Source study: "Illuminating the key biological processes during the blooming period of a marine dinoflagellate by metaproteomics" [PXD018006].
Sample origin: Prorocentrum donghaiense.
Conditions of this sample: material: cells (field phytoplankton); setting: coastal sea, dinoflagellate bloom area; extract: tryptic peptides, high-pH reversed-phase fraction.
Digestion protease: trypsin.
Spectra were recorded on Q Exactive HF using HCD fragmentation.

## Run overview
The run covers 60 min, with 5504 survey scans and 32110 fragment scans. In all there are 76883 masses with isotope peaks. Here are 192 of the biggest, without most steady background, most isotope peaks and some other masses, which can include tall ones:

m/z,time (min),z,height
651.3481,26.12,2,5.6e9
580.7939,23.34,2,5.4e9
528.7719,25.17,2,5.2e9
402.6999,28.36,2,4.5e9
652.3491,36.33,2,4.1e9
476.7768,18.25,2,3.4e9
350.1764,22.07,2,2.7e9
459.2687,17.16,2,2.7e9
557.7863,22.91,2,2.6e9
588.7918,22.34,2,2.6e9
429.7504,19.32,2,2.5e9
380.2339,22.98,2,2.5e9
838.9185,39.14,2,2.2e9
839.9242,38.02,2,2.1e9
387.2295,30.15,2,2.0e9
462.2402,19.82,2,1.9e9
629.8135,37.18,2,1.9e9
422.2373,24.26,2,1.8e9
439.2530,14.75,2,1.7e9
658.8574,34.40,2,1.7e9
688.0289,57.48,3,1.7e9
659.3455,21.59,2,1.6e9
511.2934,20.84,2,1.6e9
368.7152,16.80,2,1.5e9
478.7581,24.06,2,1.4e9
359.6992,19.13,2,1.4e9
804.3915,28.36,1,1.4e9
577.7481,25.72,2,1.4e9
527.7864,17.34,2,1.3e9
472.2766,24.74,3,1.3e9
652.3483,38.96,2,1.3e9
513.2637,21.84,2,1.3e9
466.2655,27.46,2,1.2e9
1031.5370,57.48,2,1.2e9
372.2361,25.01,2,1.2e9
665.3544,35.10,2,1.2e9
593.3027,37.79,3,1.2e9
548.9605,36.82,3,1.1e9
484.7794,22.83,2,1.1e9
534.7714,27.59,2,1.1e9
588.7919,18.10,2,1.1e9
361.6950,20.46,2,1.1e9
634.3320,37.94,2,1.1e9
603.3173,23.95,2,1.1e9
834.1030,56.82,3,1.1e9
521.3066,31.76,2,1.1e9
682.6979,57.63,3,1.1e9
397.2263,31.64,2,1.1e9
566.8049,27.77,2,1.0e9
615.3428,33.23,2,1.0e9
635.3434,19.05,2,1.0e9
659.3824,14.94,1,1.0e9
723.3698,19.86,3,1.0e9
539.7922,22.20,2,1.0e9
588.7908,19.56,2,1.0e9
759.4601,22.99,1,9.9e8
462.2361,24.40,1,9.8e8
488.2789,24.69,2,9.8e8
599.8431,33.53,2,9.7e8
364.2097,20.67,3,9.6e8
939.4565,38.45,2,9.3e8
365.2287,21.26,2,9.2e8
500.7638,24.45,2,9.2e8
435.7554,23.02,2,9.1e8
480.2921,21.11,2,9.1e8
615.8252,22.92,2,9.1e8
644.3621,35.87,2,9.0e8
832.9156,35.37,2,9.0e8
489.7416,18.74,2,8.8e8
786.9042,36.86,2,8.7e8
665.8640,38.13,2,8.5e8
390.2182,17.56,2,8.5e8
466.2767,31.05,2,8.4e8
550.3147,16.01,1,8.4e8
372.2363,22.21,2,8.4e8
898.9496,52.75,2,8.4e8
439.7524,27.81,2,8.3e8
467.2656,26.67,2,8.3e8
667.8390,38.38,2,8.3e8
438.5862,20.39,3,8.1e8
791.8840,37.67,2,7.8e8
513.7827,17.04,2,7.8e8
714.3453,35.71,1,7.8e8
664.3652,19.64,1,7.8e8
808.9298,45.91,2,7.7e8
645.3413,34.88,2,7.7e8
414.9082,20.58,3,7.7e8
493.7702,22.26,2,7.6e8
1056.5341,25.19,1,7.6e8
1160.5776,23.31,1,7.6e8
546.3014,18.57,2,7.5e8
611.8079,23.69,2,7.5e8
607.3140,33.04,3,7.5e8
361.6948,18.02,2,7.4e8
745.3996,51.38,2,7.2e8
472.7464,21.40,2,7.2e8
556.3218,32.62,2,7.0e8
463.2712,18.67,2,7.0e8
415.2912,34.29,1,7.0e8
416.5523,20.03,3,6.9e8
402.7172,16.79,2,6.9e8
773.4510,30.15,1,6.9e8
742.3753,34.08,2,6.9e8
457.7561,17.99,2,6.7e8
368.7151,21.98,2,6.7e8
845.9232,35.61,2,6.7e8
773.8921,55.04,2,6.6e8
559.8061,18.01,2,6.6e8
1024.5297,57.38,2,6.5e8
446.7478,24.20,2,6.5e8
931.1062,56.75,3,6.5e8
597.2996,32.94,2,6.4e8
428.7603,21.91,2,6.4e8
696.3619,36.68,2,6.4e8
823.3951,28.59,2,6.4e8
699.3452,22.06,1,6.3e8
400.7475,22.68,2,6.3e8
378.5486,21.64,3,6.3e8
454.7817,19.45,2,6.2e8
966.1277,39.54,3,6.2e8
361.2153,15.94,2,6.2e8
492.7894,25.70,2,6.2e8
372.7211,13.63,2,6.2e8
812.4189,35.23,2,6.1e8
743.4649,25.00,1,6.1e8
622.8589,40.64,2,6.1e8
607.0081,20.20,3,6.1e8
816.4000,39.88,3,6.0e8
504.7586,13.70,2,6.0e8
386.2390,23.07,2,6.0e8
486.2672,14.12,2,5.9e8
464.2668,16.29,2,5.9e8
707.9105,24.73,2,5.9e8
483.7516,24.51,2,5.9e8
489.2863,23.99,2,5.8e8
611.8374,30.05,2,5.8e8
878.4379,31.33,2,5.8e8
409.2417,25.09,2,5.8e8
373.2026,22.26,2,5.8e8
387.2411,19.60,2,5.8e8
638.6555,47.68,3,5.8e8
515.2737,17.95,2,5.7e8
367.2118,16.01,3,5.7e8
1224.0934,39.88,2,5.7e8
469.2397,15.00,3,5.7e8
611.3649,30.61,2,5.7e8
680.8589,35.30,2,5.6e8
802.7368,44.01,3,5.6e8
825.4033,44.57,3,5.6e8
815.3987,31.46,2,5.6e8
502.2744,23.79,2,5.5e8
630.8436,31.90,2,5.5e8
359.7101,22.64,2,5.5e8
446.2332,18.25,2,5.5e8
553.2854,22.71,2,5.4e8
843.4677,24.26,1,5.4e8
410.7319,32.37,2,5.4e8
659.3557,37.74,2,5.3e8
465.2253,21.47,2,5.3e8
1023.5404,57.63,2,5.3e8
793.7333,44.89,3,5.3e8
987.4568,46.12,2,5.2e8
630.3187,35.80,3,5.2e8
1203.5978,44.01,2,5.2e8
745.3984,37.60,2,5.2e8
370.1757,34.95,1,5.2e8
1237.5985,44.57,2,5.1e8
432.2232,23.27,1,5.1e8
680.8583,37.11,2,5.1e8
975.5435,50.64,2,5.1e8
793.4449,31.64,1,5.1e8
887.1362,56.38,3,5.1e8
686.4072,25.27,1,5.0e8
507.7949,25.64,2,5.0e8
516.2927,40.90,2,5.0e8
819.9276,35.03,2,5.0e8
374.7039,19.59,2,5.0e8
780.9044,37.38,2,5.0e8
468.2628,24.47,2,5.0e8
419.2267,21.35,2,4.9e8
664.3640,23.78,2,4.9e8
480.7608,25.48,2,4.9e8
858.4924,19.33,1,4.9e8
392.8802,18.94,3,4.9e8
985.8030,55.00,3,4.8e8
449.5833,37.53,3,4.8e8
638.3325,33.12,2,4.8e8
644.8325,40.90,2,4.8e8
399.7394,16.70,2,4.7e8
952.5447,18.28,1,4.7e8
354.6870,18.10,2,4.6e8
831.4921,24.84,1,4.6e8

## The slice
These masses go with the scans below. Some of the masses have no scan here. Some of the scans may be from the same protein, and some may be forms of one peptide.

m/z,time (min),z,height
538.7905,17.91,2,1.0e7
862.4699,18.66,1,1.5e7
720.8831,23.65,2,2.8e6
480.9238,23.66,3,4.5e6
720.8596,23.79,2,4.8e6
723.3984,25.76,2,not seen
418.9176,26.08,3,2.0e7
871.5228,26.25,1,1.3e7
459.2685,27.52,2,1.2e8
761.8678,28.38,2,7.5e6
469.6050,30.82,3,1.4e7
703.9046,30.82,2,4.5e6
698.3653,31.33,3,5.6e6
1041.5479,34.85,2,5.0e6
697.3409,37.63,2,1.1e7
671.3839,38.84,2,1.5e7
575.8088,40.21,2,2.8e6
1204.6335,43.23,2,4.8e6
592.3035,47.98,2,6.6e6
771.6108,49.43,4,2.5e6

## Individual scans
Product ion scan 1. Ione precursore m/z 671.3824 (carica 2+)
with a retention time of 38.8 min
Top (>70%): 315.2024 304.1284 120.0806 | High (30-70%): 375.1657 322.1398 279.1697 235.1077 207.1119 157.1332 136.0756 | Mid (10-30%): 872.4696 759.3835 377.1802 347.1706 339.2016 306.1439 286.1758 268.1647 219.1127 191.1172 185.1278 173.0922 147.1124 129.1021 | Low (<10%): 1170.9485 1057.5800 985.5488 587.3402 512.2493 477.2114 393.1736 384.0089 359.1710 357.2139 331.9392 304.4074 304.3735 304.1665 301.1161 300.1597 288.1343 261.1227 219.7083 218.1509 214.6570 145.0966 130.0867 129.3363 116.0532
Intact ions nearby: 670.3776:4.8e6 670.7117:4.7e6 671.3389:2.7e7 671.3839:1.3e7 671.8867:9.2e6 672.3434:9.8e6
Fragment matches:
147.1124: y1 +K
218.1509: y2 +A
315.2024: y3 +P
759.3835: y7
872.4696: y8 +L
985.5488: y9 +L
185.1278: b2 +AL
286.1758: b3 +T
357.2139: b4 +A
129.1021: y1-H2O
130.0867: y1-NH3
268.1647: b3-H2O
339.2016: b4-H2O
157.1332: a2
Assignment: ALTALLEESVPAK
Confidence: confident
Protein: RNA helicase (PCOR1329_LOCUS73970, A0ABN9X6U5, Prorocentrum cordatum)

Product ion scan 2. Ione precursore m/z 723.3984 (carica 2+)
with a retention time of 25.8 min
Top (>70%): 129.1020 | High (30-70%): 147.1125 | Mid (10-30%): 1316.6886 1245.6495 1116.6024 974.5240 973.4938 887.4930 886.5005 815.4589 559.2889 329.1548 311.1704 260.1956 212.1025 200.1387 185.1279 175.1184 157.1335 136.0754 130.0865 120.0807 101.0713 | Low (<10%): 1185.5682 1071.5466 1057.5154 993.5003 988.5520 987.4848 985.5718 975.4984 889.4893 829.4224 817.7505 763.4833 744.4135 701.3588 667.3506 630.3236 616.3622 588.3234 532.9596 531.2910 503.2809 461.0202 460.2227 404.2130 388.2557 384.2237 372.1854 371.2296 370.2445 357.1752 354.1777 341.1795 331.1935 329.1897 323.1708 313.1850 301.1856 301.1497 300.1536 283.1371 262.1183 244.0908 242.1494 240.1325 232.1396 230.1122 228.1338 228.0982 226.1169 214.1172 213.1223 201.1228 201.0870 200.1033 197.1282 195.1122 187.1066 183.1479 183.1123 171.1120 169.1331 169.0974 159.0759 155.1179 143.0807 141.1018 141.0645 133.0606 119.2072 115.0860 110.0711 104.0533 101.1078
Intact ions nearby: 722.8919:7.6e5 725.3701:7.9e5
Fragment matches:
147.1125: y1 +K
260.1956: y2 +I
388.2557: y3 +Q
503.2809: y4 +D
616.3622: y5 +L
744.4135: y6 +Q
815.4589: y7 +A
886.5005: y8 +A
985.5718: y9 +V
1116.6024: y10 +M
1245.6495: y11 +E
1316.6886: y12 +A
200.1387: b2 +KA
460.2227: b4 +EM
559.2889: b5 +V
630.3236: b6 +A
701.3588: b7 +A
829.4224: b8 +Q
1057.5154: b10 +LD
129.1020: y1-H2O
130.0865: y1-NH3
370.2445: y3-H2O
371.2296: y3-NH3
183.1123: b2-NH3
311.1704: b3-H2O
101.1078: a1
301.1856: a3
531.2910: a5
242.1494: int VAA
313.1850: int AQL
357.1752: int QLD
384.2237: int AAQL
101.0713: Q immonium
104.0533: M immonium
Assignment: KAEMVAAQLDQIK via the M+1 peak
Confidence: confident
Protein: DHHA2 domain-containing protein (PCOR1329_LOCUS62080, A0ABN9VZ21, Prorocentrum cordatum)

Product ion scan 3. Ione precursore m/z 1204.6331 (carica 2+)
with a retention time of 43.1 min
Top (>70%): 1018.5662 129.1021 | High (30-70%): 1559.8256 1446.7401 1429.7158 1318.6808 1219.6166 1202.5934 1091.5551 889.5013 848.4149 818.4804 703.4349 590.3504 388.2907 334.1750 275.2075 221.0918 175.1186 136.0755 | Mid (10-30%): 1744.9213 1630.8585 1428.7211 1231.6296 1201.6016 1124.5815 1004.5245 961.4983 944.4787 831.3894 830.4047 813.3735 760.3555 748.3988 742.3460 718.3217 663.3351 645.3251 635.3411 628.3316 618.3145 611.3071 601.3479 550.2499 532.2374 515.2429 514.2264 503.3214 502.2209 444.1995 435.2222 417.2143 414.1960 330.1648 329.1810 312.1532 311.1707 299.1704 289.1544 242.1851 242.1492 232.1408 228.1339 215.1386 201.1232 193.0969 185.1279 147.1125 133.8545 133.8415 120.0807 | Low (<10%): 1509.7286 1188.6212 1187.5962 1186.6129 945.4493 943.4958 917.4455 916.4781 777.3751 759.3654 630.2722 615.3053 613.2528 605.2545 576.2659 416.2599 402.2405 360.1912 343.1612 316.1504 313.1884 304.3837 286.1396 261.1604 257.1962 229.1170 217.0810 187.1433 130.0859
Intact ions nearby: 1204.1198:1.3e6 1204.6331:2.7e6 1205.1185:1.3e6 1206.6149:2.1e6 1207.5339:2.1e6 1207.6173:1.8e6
Fragment matches:
147.1125: y1 +K
275.2075: y2 +K
388.2907: y3 +I
503.3214: y4 +D
590.3504: y5 +S
703.4349: y6 +I
889.5013: y8 +AD
1004.5245: y9 +D
1091.5551: y10 +S
1219.6166: y11 +Q
1318.6808: y12 +V
1446.7401: y13 +Q
1559.8256: y14 +L
1630.8585: y15 +A
1744.9213: y16 +N
221.0918: b2 +GY
334.1750: b3 +L
435.2222: b4 +T
550.2499: b5 +D
663.3351: b6 +L
777.3751: b7 +N
848.4149: b8 +A
961.4983: b9 +L
1188.6212: b11 +QV
129.1021: y1-H2O
130.0859: y1-NH3
257.1962: y2-H2O
1201.6016: y11-H2O
1202.5934: y11-NH3
1428.7211: y13-H2O
1429.7158: y13-NH3
417.2143: b4-H2O
532.2374: b5-H2O
645.3251: b6-H2O
759.3654: b7-H2O
760.3555: b7-NH3
830.4047: b8-H2O
831.3894: b8-NH3
943.4958: b9-H2O
944.4787: b9-NH3
193.0969: a2
635.3411: a6
185.1279: int AL
187.1433: int LT-CO
201.1232: int IS
215.1386: int LT
217.0810: int TD
228.1339: int LN
229.1170: int DL
242.1492: int LQ
242.1851: int IK
299.1704: int LNA
312.1532: int LTD-H2O
313.1884: int ALQ
316.1504: int DIS
330.1648: int LTD
343.1612: int DLN
414.1960: int DLNA
136.0755: Y immonium
Assignment: GYLTDLNALQVQSDADISDIKK via the M+1 peak
Confidence: fairly confident
Protein: PRP1 splicing factor N-terminal domain-containing protein (PCOR1329_LOCUS30901, A0ABN9SMP7, Prorocentrum cordatum)

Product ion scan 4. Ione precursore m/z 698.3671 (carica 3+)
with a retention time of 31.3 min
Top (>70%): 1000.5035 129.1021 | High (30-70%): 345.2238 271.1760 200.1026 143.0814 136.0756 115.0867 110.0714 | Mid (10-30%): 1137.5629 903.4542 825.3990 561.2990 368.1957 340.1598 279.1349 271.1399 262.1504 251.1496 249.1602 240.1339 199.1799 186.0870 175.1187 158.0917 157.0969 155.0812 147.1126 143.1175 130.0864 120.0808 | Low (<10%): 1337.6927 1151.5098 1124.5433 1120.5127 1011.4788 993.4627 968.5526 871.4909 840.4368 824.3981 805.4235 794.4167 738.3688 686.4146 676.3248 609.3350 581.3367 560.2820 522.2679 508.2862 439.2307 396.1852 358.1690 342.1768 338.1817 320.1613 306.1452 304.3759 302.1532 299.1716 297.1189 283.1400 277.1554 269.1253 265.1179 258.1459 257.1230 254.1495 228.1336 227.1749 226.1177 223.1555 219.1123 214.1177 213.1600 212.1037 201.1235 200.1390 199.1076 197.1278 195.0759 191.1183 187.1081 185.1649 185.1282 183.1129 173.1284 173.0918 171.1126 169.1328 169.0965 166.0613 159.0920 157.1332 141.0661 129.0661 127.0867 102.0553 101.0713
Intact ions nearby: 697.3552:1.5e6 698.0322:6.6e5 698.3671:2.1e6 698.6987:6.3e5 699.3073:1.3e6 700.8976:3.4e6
Fragment matches:
175.1187: y1 +R
345.2238: y3 +LG
561.2990: y5 +TD
676.3248: y6 +D
903.4542: y9 +GAV
1000.5035: y10 +P
1137.5629: y11 +H
840.4368: y17²⁺
143.0814: b2 +AA
200.1026: b3 +G
299.1716: b4 +V
158.0917: y1-NH3
560.2820: y11-H2O²⁺
396.1852: b5-NH3
115.0867: a2
271.1760: a4
226.1177: int PGA
228.1336: int AGV
240.1339: int AVS-H2O
258.1459: int AVS
271.1399: int GVN
338.1817: int SLH
342.1768: int AGVN
358.1690: int NATA
110.0714: H immonium
Assignment: AAGVNATAVSLHPGAVDTDLGR via the M+1 peak
Confidence: confident
Protein: Protochlorophyllide reductase (PCOR1329_LOCUS57870, A0ABN9VHT7, Prorocentrum cordatum)

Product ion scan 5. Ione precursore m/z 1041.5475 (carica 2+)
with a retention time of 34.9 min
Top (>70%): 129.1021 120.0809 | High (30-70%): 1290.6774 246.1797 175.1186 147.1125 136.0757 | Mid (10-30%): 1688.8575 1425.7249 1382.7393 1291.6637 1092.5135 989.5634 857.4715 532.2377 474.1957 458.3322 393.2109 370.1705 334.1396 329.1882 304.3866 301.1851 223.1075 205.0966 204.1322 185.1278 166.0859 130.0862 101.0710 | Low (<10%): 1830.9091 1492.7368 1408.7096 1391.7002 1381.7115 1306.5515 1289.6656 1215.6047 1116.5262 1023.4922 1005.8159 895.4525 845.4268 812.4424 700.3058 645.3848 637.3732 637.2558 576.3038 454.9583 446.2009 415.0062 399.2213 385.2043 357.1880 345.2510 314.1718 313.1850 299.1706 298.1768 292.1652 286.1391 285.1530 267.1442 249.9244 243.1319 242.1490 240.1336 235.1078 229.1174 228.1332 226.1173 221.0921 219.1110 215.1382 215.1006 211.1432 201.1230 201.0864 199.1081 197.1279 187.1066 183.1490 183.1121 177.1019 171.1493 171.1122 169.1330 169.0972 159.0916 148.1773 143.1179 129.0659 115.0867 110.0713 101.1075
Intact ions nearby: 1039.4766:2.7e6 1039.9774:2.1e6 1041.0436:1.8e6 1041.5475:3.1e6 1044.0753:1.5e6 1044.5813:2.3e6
Fragment matches:
147.1125: y1 +K
246.1797: y2 +V
345.2510: y3 +V
458.3322: y4 +L
989.5634: y9
1391.7002: y13
1492.7368: y14 +T
1688.8575: y16 +PV
895.4525: y17²⁺ +T
292.1652: b2 +KY
393.2109: b3 +T
1092.5135: b10
129.1021: y1-H2O
130.0862: y1-NH3
101.1075: a1
298.1768: int TPV
399.2213: int TPVT
532.2377: int PGYVD
136.0757: Y immonium
Assignment: KYTPVTGDETPGYVDLVVK via the M+1 peak
Confidence: confident
Protein: Cytochrome-b5 reductase (PCOR1329_LOCUS68034, A0ABN9WN12, Prorocentrum cordatum)

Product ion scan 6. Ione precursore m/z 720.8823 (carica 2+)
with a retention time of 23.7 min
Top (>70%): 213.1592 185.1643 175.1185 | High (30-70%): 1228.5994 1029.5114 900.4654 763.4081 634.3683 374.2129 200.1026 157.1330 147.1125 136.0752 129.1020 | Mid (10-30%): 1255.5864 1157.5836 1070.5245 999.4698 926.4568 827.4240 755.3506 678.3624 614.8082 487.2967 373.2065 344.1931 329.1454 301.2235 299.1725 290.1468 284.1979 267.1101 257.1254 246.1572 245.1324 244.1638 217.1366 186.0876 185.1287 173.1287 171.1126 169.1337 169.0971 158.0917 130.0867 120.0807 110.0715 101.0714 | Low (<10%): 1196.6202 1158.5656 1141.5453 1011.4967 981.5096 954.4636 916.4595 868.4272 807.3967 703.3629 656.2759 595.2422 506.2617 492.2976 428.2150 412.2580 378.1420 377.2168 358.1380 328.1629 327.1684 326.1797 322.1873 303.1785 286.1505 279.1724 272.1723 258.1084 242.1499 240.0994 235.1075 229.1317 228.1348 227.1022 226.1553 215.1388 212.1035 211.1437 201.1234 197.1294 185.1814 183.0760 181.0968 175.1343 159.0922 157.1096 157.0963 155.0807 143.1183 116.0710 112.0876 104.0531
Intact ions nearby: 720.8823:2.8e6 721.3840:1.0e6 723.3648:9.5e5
Fragment matches:
175.1185: y1 +R
303.1785: y2 +Q
374.2129: y3 +A
487.2967: y4 +L
634.3683: y5 +F
763.4081: y6 +E
900.4654: y7 +H
1029.5114: y8 +E
1157.5836: y9 +Q
1228.5994: y10 +A
614.8082: y10²⁺
213.1592: b2 +LV
284.1979: b3 +A
412.2580: b4 +Q
678.3624: b6 +EH
807.3967: b7 +E
954.4636: b8 +F
157.1096: y1-H2O
158.0917: y1-NH3
286.1505: y2-NH3
373.2065: y6-H2O²⁺
1011.4967: y8-H2O
506.2617: y8-H2O²⁺
185.1643: a2
143.1183: int VA-CO
157.1330: int LA-CO
171.1126: int VA
185.1287: int LA
200.1026: int AQ
240.0994: int QE-H2O
258.1084: int QE
267.1101: int EH
299.1725: int VAQ
329.1454: int AQE
428.2150: int VAQE
101.0714: Q immonium
110.0715: H immonium
112.0876: R-NH3 immonium
120.0807: F immonium
Assignment: LVAQEHEFLAQR
Confidence: confident
Protein: Mitochondrial inner membrane protease subunit 2 (PCOR1329_LOCUS23803, A0ABN9RU89, Prorocentrum cordatum)

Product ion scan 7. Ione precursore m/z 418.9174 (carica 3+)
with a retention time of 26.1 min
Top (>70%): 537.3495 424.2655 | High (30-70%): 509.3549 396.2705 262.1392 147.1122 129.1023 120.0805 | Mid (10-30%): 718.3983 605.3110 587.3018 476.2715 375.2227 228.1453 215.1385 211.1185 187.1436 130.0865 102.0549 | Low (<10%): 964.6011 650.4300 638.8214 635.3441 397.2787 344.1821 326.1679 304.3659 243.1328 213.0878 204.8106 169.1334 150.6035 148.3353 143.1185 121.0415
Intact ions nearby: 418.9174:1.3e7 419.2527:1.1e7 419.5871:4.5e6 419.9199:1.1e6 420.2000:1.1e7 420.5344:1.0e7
Fragment matches:
147.1122: y1 +K
262.1392: y2 +D
375.2227: y3 +I
718.3983: y6 +ETL
537.3495: b5
129.1023: y1-H2O
130.0865: y1-NH3
509.3549: a5
326.1679: int ETL-H2O
344.1821: int ETL
102.0549: E immonium
Assignment: GRILPETLIDK
Confidence: leaning
Protein: Uncharacterized protein (PCOR1329_LOCUS14477, A0ABN9QVP8, Prorocentrum cordatum), if the peptide is right

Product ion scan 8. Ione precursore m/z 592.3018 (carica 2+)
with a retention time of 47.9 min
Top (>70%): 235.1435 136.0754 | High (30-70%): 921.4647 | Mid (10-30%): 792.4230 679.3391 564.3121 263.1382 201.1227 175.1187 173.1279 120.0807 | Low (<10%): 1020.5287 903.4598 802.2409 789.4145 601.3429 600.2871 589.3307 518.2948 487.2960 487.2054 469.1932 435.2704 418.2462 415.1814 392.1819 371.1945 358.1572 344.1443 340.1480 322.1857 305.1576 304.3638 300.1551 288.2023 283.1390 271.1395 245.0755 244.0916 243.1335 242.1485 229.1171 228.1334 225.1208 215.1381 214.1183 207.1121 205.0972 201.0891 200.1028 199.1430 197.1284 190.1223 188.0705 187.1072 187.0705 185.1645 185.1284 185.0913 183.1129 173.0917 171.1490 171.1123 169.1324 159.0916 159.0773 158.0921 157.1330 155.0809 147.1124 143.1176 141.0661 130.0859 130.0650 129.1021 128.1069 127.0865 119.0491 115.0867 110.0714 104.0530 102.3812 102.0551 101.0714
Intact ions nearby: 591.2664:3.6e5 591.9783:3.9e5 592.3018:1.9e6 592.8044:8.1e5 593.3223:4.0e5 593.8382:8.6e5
Fragment matches:
175.1187: y1 +R
322.1857: y2 +F
435.2704: y3 +L
564.3121: y4 +E
679.3391: y5 +D
792.4230: y6 +L
921.4647: y7 +E
1020.5287: y8 +V
263.1382: b2 +YV
392.1819: b3 +E
158.0921: y1-NH3
305.1576: y2-NH3
418.2462: y3-NH3
903.4598: y7-H2O
235.1435: a2
201.1227: int VE-CO
215.1381: int EL-CO
225.1208: int EL-H2O
229.1171: int VE
243.1335: int EL
245.0755: int DE
340.1480: int ELD-H2O
358.1572: int ELD
487.2054: int ELDE
102.0551: E immonium
120.0807: F immonium
136.0754: Y immonium
Assignment: YVELDELFR
Confidence: confident
Protein: D-isomer specific 2-hydroxyacid dehydrogenase NAD-binding domain-containing protein (PCOR1329_LOCUS51144, A0ABN9US29, Prorocentrum cordatum)

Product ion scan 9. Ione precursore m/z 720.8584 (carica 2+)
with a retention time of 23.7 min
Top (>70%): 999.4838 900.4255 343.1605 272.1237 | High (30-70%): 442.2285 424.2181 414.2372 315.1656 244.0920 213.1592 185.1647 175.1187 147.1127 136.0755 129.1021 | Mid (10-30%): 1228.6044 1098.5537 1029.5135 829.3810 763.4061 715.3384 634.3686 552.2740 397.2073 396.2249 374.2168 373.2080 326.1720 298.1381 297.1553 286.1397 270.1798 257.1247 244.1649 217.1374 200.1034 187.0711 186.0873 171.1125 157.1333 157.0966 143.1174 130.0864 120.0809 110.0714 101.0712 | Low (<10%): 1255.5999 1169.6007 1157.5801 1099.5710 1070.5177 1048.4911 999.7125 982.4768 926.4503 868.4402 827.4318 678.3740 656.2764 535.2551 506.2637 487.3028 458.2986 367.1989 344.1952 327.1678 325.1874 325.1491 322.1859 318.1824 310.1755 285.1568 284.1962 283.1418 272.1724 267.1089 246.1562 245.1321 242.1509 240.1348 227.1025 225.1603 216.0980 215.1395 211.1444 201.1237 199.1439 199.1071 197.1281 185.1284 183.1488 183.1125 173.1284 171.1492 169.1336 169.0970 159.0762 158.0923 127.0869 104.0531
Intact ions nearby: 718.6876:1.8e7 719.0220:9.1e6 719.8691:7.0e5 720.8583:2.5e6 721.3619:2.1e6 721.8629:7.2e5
Fragment matches:
147.1127: y1 +K
310.1755: y2 +Y
367.1989: y3 +G
424.2181: y4 +G
552.2740: y5 +Q
715.3384: y6 +Y
829.3810: y7 +N
900.4255: y8 +A
999.4838: y9 +V
1098.5537: y10 +V
1169.6007: y11 +A
157.0966: b2 +VG
272.1237: b3 +D
343.1605: b4 +A
442.2285: b5 +V
130.0864: y1-NH3
535.2551: y5-NH3
325.1491: b4-H2O
129.1021: a2
315.1656: a4
143.1174: int AV-CO
158.0923: int AN-CO
159.0762: int DA-CO
171.1125: int AV
171.1492: int VV-CO
186.0873: int AN
187.0711: int DA
199.1439: int VV
244.0920: int GDA
270.1798: int AVV
285.1568: int VAN
286.1397: int DAV
101.0712: Q immonium
136.0755: Y immonium
Assignment: VGDAVVANYQGGYK
Confidence: confident
Protein: SGF29 C-terminal domain-containing protein (PCOR1329_LOCUS13925, A0ABN9QSX7, Prorocentrum cordatum)

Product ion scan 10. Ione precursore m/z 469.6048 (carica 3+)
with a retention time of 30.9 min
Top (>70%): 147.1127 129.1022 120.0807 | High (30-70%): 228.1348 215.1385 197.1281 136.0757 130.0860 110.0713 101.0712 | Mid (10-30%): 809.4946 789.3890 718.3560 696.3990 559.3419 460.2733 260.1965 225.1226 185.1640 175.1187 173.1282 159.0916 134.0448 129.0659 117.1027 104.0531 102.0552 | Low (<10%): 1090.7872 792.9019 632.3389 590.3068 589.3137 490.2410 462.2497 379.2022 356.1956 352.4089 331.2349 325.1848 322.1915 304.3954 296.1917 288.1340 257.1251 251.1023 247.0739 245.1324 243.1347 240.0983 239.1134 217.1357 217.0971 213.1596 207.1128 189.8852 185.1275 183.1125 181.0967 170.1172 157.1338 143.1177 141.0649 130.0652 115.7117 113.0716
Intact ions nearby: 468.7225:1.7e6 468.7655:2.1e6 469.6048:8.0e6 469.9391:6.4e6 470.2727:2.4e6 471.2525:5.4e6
Fragment matches:
147.1127: y1 +K
260.1965: y2 +L
331.2349: y3 +A
460.2733: y4 +E
559.3419: y5 +V
696.3990: y6 +H
809.4946: y7 +I
243.1347: b2 +EL
129.1022: y1-H2O
130.0860: y1-NH3
225.1226: b2-H2O
102.0552: a1
215.1385: a2
101.0712: Q immonium
110.0713: H immonium
Assignment: ELVQQIHVEALK
Confidence: confident
Protein: RNA helicase (PCOR1329_LOCUS47250, A0ABN9UDF6, Prorocentrum cordatum)

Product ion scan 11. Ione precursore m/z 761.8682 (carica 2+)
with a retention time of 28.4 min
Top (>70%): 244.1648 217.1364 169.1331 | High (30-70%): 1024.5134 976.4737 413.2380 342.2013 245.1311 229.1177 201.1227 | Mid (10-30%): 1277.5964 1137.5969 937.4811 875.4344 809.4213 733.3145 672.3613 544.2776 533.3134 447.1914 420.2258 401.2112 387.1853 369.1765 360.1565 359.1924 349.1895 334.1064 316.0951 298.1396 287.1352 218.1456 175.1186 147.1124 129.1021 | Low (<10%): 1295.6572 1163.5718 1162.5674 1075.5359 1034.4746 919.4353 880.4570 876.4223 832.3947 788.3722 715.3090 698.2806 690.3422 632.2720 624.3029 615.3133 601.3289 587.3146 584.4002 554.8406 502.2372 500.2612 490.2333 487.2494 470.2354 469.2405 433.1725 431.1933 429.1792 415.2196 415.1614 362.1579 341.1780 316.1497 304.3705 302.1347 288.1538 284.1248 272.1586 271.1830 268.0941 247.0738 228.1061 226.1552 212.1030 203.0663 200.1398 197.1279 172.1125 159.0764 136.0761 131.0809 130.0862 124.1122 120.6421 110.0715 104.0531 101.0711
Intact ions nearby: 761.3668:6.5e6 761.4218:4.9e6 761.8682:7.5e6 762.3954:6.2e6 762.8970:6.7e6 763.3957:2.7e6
Fragment matches:
147.1124: y1 +K
244.1648: y2 +P
359.1924: y3 +D
490.2333: y4 +M
690.3422: y6 +TV
875.4344: y8 +GQ
976.4737: y9 +T
1075.5359: y10 +V
1162.5674: y11 +S
1277.5964: y12 +D
245.1311: b2 +IM
360.1565: b3 +D
447.1914: b4 +S
832.3947: b8
129.1021: y1-H2O
130.0862: y1-NH3
226.1552: y2-H2O
341.1780: y3-H2O
429.1792: b4-H2O
217.1364: a2
284.1248: int DSV-H2O
287.1352: int TGQ
288.1538: int SVT
302.1347: int DSV
316.0951: int MDS-H2O
334.1064: int MDS
433.1725: int MDSV
101.0711: Q immonium
104.0531: M immonium
1163.5718: y11 13C
Assignment: IMDSVTGQTVMDPK via the M+1 peak
Confidence: confident
Protein: PRP1 splicing factor N-terminal domain-containing protein (PCOR1329_LOCUS30901, A0ABN9SMP7, Prorocentrum cordatum)

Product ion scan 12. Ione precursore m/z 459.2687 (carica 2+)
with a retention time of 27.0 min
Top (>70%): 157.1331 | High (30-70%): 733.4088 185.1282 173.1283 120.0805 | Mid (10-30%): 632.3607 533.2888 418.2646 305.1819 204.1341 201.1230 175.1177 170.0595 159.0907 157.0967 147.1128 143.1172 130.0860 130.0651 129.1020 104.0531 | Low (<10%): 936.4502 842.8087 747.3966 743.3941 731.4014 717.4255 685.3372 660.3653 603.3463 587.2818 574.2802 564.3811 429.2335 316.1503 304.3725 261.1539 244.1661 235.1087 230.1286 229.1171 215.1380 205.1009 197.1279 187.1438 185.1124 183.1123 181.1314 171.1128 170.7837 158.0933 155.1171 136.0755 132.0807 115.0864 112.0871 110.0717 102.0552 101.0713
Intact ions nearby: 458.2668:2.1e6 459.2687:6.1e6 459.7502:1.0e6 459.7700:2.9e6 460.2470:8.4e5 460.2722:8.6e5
Fragment matches: none made
Assignment: none found

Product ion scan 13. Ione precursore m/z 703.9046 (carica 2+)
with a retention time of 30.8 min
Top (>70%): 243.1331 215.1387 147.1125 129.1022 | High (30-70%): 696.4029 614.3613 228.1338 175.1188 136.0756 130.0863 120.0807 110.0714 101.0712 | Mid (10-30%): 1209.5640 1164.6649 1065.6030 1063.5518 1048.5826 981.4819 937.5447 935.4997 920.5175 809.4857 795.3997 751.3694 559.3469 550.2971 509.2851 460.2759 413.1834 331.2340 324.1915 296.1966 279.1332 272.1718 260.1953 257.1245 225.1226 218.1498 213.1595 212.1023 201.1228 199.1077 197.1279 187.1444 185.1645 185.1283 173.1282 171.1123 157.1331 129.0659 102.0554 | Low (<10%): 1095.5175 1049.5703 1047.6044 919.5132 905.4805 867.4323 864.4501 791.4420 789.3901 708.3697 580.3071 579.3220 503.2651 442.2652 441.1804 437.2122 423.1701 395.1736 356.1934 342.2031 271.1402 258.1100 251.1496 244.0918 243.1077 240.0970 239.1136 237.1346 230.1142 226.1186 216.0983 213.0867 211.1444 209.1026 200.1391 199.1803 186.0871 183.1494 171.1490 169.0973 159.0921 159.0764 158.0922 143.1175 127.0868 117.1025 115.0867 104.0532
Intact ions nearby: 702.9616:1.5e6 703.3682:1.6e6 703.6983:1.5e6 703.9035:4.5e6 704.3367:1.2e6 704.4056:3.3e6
Same neutral mass as scan 10, at another charge and at about the same time. Shared peaks include scan 10's b2, y1, y2, y3, y4, y5, y6 and y7.
Fragment matches:
147.1125: y1 +K
260.1953: y2 +L
331.2340: y3 +A
460.2759: y4 +E
559.3469: y5 +V
696.4029: y6 +H
809.4857: y7 +I
937.5447: y8 +Q
1065.6030: y9 +Q
1164.6649: y10 +V
243.1331: b2 +EL
342.2031: b3 +V
129.1022: y1-H2O
130.0863: y1-NH3
442.2652: y4-H2O
920.5175: y8-NH3
1048.5826: y9-NH3
225.1226: b2-H2O
324.1915: b3-H2O
580.3071: b5-H2O
102.0554: a1
215.1387: a2
356.1934: int VQQ
437.2122: int HVEA
101.0712: Q immonium
110.0714: H immonium
Assignment: ELVQQIHVEALK
Confidence: confident
Protein: RNA helicase (PCOR1329_LOCUS47250, A0ABN9UDF6, Prorocentrum cordatum)

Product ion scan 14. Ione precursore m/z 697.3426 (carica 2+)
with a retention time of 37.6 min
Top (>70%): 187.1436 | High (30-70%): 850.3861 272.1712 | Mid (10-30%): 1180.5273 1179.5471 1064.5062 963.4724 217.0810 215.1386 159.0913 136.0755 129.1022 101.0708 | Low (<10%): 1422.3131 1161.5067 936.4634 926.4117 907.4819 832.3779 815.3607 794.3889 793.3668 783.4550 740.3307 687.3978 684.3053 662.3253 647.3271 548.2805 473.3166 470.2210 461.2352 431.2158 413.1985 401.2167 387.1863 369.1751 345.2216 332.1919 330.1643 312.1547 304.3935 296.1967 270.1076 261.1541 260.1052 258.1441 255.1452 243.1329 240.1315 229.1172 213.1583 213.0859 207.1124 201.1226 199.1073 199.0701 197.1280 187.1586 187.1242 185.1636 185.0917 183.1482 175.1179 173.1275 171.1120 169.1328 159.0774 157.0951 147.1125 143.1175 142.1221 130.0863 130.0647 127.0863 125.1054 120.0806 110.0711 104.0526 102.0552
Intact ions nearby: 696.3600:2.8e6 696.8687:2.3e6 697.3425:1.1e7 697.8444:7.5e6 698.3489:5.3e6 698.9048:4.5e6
Fragment matches:
175.1179: y1 +R
272.1712: y2 +P
401.2167: y3 +E
548.2805: y4 +F
662.3253: y5 +N
793.3668: y6 +M
850.3861: y7 +G
963.4724: y8 +L
1064.5062: y9 +T
1179.5471: y10 +D
215.1386: b2 +TI
330.1643: b3 +D
431.2158: b4 +T
255.1452: y2-NH3
832.3779: y7-H2O
197.1280: b2-H2O
312.1547: b3-H2O
413.1985: b4-H2O
187.1436: a2
143.1175: int LG-CO
171.1120: int LG
199.0701: int DT-H2O
201.1226: int ID-CO
217.0810: int DT
229.1172: int ID
387.1863: int DTLG
102.0552: E immonium
104.0526: M immonium
120.0806: F immonium
Assignment: TIDTLGMNFEPR
Confidence: confident
Protein: Uncharacterized protein (PCOR1329_LOCUS2892, A0ABN9PH11, Prorocentrum cordatum)

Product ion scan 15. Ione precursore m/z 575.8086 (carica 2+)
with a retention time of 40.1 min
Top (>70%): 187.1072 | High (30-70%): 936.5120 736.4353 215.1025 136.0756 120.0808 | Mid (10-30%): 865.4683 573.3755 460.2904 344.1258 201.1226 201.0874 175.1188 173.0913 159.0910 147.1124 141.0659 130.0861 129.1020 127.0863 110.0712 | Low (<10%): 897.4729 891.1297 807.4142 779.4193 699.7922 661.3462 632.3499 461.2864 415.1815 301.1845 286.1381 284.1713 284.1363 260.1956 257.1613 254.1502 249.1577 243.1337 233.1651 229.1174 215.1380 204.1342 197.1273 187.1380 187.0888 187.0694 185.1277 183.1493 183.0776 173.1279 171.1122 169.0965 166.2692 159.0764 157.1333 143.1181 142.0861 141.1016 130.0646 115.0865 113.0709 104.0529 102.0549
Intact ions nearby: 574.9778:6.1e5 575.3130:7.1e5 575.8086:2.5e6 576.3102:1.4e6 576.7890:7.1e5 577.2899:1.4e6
Fragment matches:
175.1188: y1 +R
460.2904: y4 +SVV
573.3755: y5 +L
736.4353: y6 +Y
865.4683: y7 +E
936.5120: y8 +A
215.1025: b2 +DV
286.1381: b3 +A
415.1815: b4 +E
257.1613: y2-NH3
187.1072: a2
143.1181: int VA-CO
171.1122: int VA
173.0913: int AE-CO
173.1279: int LS-CO
183.0776: int AE-H2O
201.0874: int AE
201.1226: int LS
102.0549: E immonium
136.0756: Y immonium
Assignment: DVAEYLSVVR
Confidence: confident
Protein: Protein-serine/threonine kinase (PCOR1329_LOCUS9387, A0ABN9QAM1, Prorocentrum cordatum)

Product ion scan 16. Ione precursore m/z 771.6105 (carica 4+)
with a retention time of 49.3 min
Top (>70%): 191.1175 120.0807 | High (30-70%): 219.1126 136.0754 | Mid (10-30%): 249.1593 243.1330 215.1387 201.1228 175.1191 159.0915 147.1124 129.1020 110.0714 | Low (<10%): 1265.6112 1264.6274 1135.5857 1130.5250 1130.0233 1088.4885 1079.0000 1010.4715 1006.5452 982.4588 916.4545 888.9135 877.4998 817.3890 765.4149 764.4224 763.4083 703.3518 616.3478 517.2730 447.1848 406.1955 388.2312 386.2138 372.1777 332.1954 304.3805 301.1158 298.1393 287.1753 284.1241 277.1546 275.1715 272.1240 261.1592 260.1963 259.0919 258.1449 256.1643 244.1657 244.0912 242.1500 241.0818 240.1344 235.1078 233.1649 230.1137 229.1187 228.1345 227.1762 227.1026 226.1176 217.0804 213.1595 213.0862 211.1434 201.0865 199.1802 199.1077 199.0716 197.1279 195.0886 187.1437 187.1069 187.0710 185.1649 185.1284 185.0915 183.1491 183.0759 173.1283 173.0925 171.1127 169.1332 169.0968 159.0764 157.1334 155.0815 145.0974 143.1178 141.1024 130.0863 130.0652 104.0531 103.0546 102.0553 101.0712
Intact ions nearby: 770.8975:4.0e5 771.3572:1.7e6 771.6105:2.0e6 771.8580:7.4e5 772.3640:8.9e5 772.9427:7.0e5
Fragment matches:
175.1191: y1 +R
388.2312: y3 +NV
517.2730: y4 +E
703.3518: y5 +W
817.3890: y6 +N
916.4545: y7 +V
888.9135: y14²⁺
1010.4715: y16²⁺ +GW
1079.0000: y17²⁺ +H
219.1126: b2 +AF
332.1954: b3 +L
191.1175: a2
185.0915: int PS
195.0886: int HG
199.0716: int ES-H2O
201.1228: int EV-CO
215.1387: int LE-CO
217.0804: int ES
229.1187: int EV
233.1649: int FL-CO
235.1078: int SF
241.0818: int EE-H2O
243.1330: int LE
244.0912: int EN
259.0919: int EE
261.1592: int FL
372.1777: int LEE
102.0553: E immonium
110.0714: H immonium
120.0807: F immonium
159.0915: W immonium
Assignment: AFLEESFTHGWPSFRDEEVNWENVR via the M+2 peak
Confidence: fairly confident
Protein: Peptide-methionine (R)-S-oxide reductase (PCOR1329_LOCUS83200, A0ABN9Y7E1, Prorocentrum cordatum)

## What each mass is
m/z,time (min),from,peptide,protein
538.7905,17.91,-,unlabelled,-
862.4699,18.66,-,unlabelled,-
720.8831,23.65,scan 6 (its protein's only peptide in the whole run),LVAQEHEFLAQR,Mitochondrial inner membrane protease subunit 2 (A0ABN9RU89) (rests on one peptide)
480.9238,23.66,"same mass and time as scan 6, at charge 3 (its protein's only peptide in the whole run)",LVAQEHEFLAQR,Mitochondrial inner membrane protease subunit 2 (A0ABN9RU89) (rests on one peptide)
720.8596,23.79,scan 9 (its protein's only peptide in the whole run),VGDAVVANYQGGYK,SGF29 C-terminal domain-containing protein (A0ABN9QSX7) (rests on one peptide)
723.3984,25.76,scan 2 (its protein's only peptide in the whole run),KAEMVAAQLDQIK via the M+1 peak,DHHA2 domain-containing protein (A0ABN9VZ21) (rests on one peptide)
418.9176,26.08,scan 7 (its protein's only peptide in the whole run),GRILPETLIDK (uncertain),"Uncharacterized protein (A0ABN9QVP8), if the peptide is right (rests on one peptide)"
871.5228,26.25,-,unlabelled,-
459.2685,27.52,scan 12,unlabelled,-
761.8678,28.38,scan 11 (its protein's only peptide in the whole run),IMDSVTGQTVMDPK via the M+1 peak,PRP1 splicing factor N-terminal domain-containing protein (A0ABN9SMP7) (rests on one peptide)
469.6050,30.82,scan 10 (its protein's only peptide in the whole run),ELVQQIHVEALK,RNA helicase (A0ABN9UDF6) (rests on one peptide)
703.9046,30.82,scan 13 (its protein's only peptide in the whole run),ELVQQIHVEALK,RNA helicase (A0ABN9UDF6) (rests on one peptide)
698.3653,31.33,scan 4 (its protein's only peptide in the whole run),AAGVNATAVSLHPGAVDTDLGR via the M+1 peak,Protochlorophyllide reductase (A0ABN9VHT7) (rests on one peptide)
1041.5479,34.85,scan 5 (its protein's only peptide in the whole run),KYTPVTGDETPGYVDLVVK via the M+1 peak,Cytochrome-b5 reductase (A0ABN9WN12) (rests on one peptide)
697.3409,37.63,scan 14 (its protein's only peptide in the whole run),TIDTLGMNFEPR,Uncharacterized protein (A0ABN9PH11) (rests on one peptide)
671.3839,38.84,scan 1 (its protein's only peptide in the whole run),ALTALLEESVPAK,RNA helicase (A0ABN9X6U5) (rests on one peptide)
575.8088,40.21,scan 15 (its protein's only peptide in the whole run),DVAEYLSVVR,Protein-serine/threonine kinase (A0ABN9QAM1) (rests on one peptide)
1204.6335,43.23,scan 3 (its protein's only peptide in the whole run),GYLTDLNALQVQSDADISDIKK via the M+1 peak,PRP1 splicing factor N-terminal domain-containing protein (A0ABN9SMP7) (rests on one peptide)
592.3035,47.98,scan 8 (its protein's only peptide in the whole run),YVELDELFR,D-isomer specific 2-hydroxyacid dehydrogenase NAD-binding domain-containing protein (A0ABN9US29) (rests on one peptide)
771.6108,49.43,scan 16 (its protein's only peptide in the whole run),AFLEESFTHGWPSFRDEEVNWENVR via the M+2 peak,Peptide-methionine (R)-S-oxide reductase (A0ABN9Y7E1) (rests on one peptide)

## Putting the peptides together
- Scans 3 and 11: 2 peptides of PRP1 splicing factor N-terminal domain-containing protein (PCOR1329_LOCUS30901, A0ABN9SMP7, Prorocentrum cordatum). These scans cover residues 377-412 of its 1181 residues.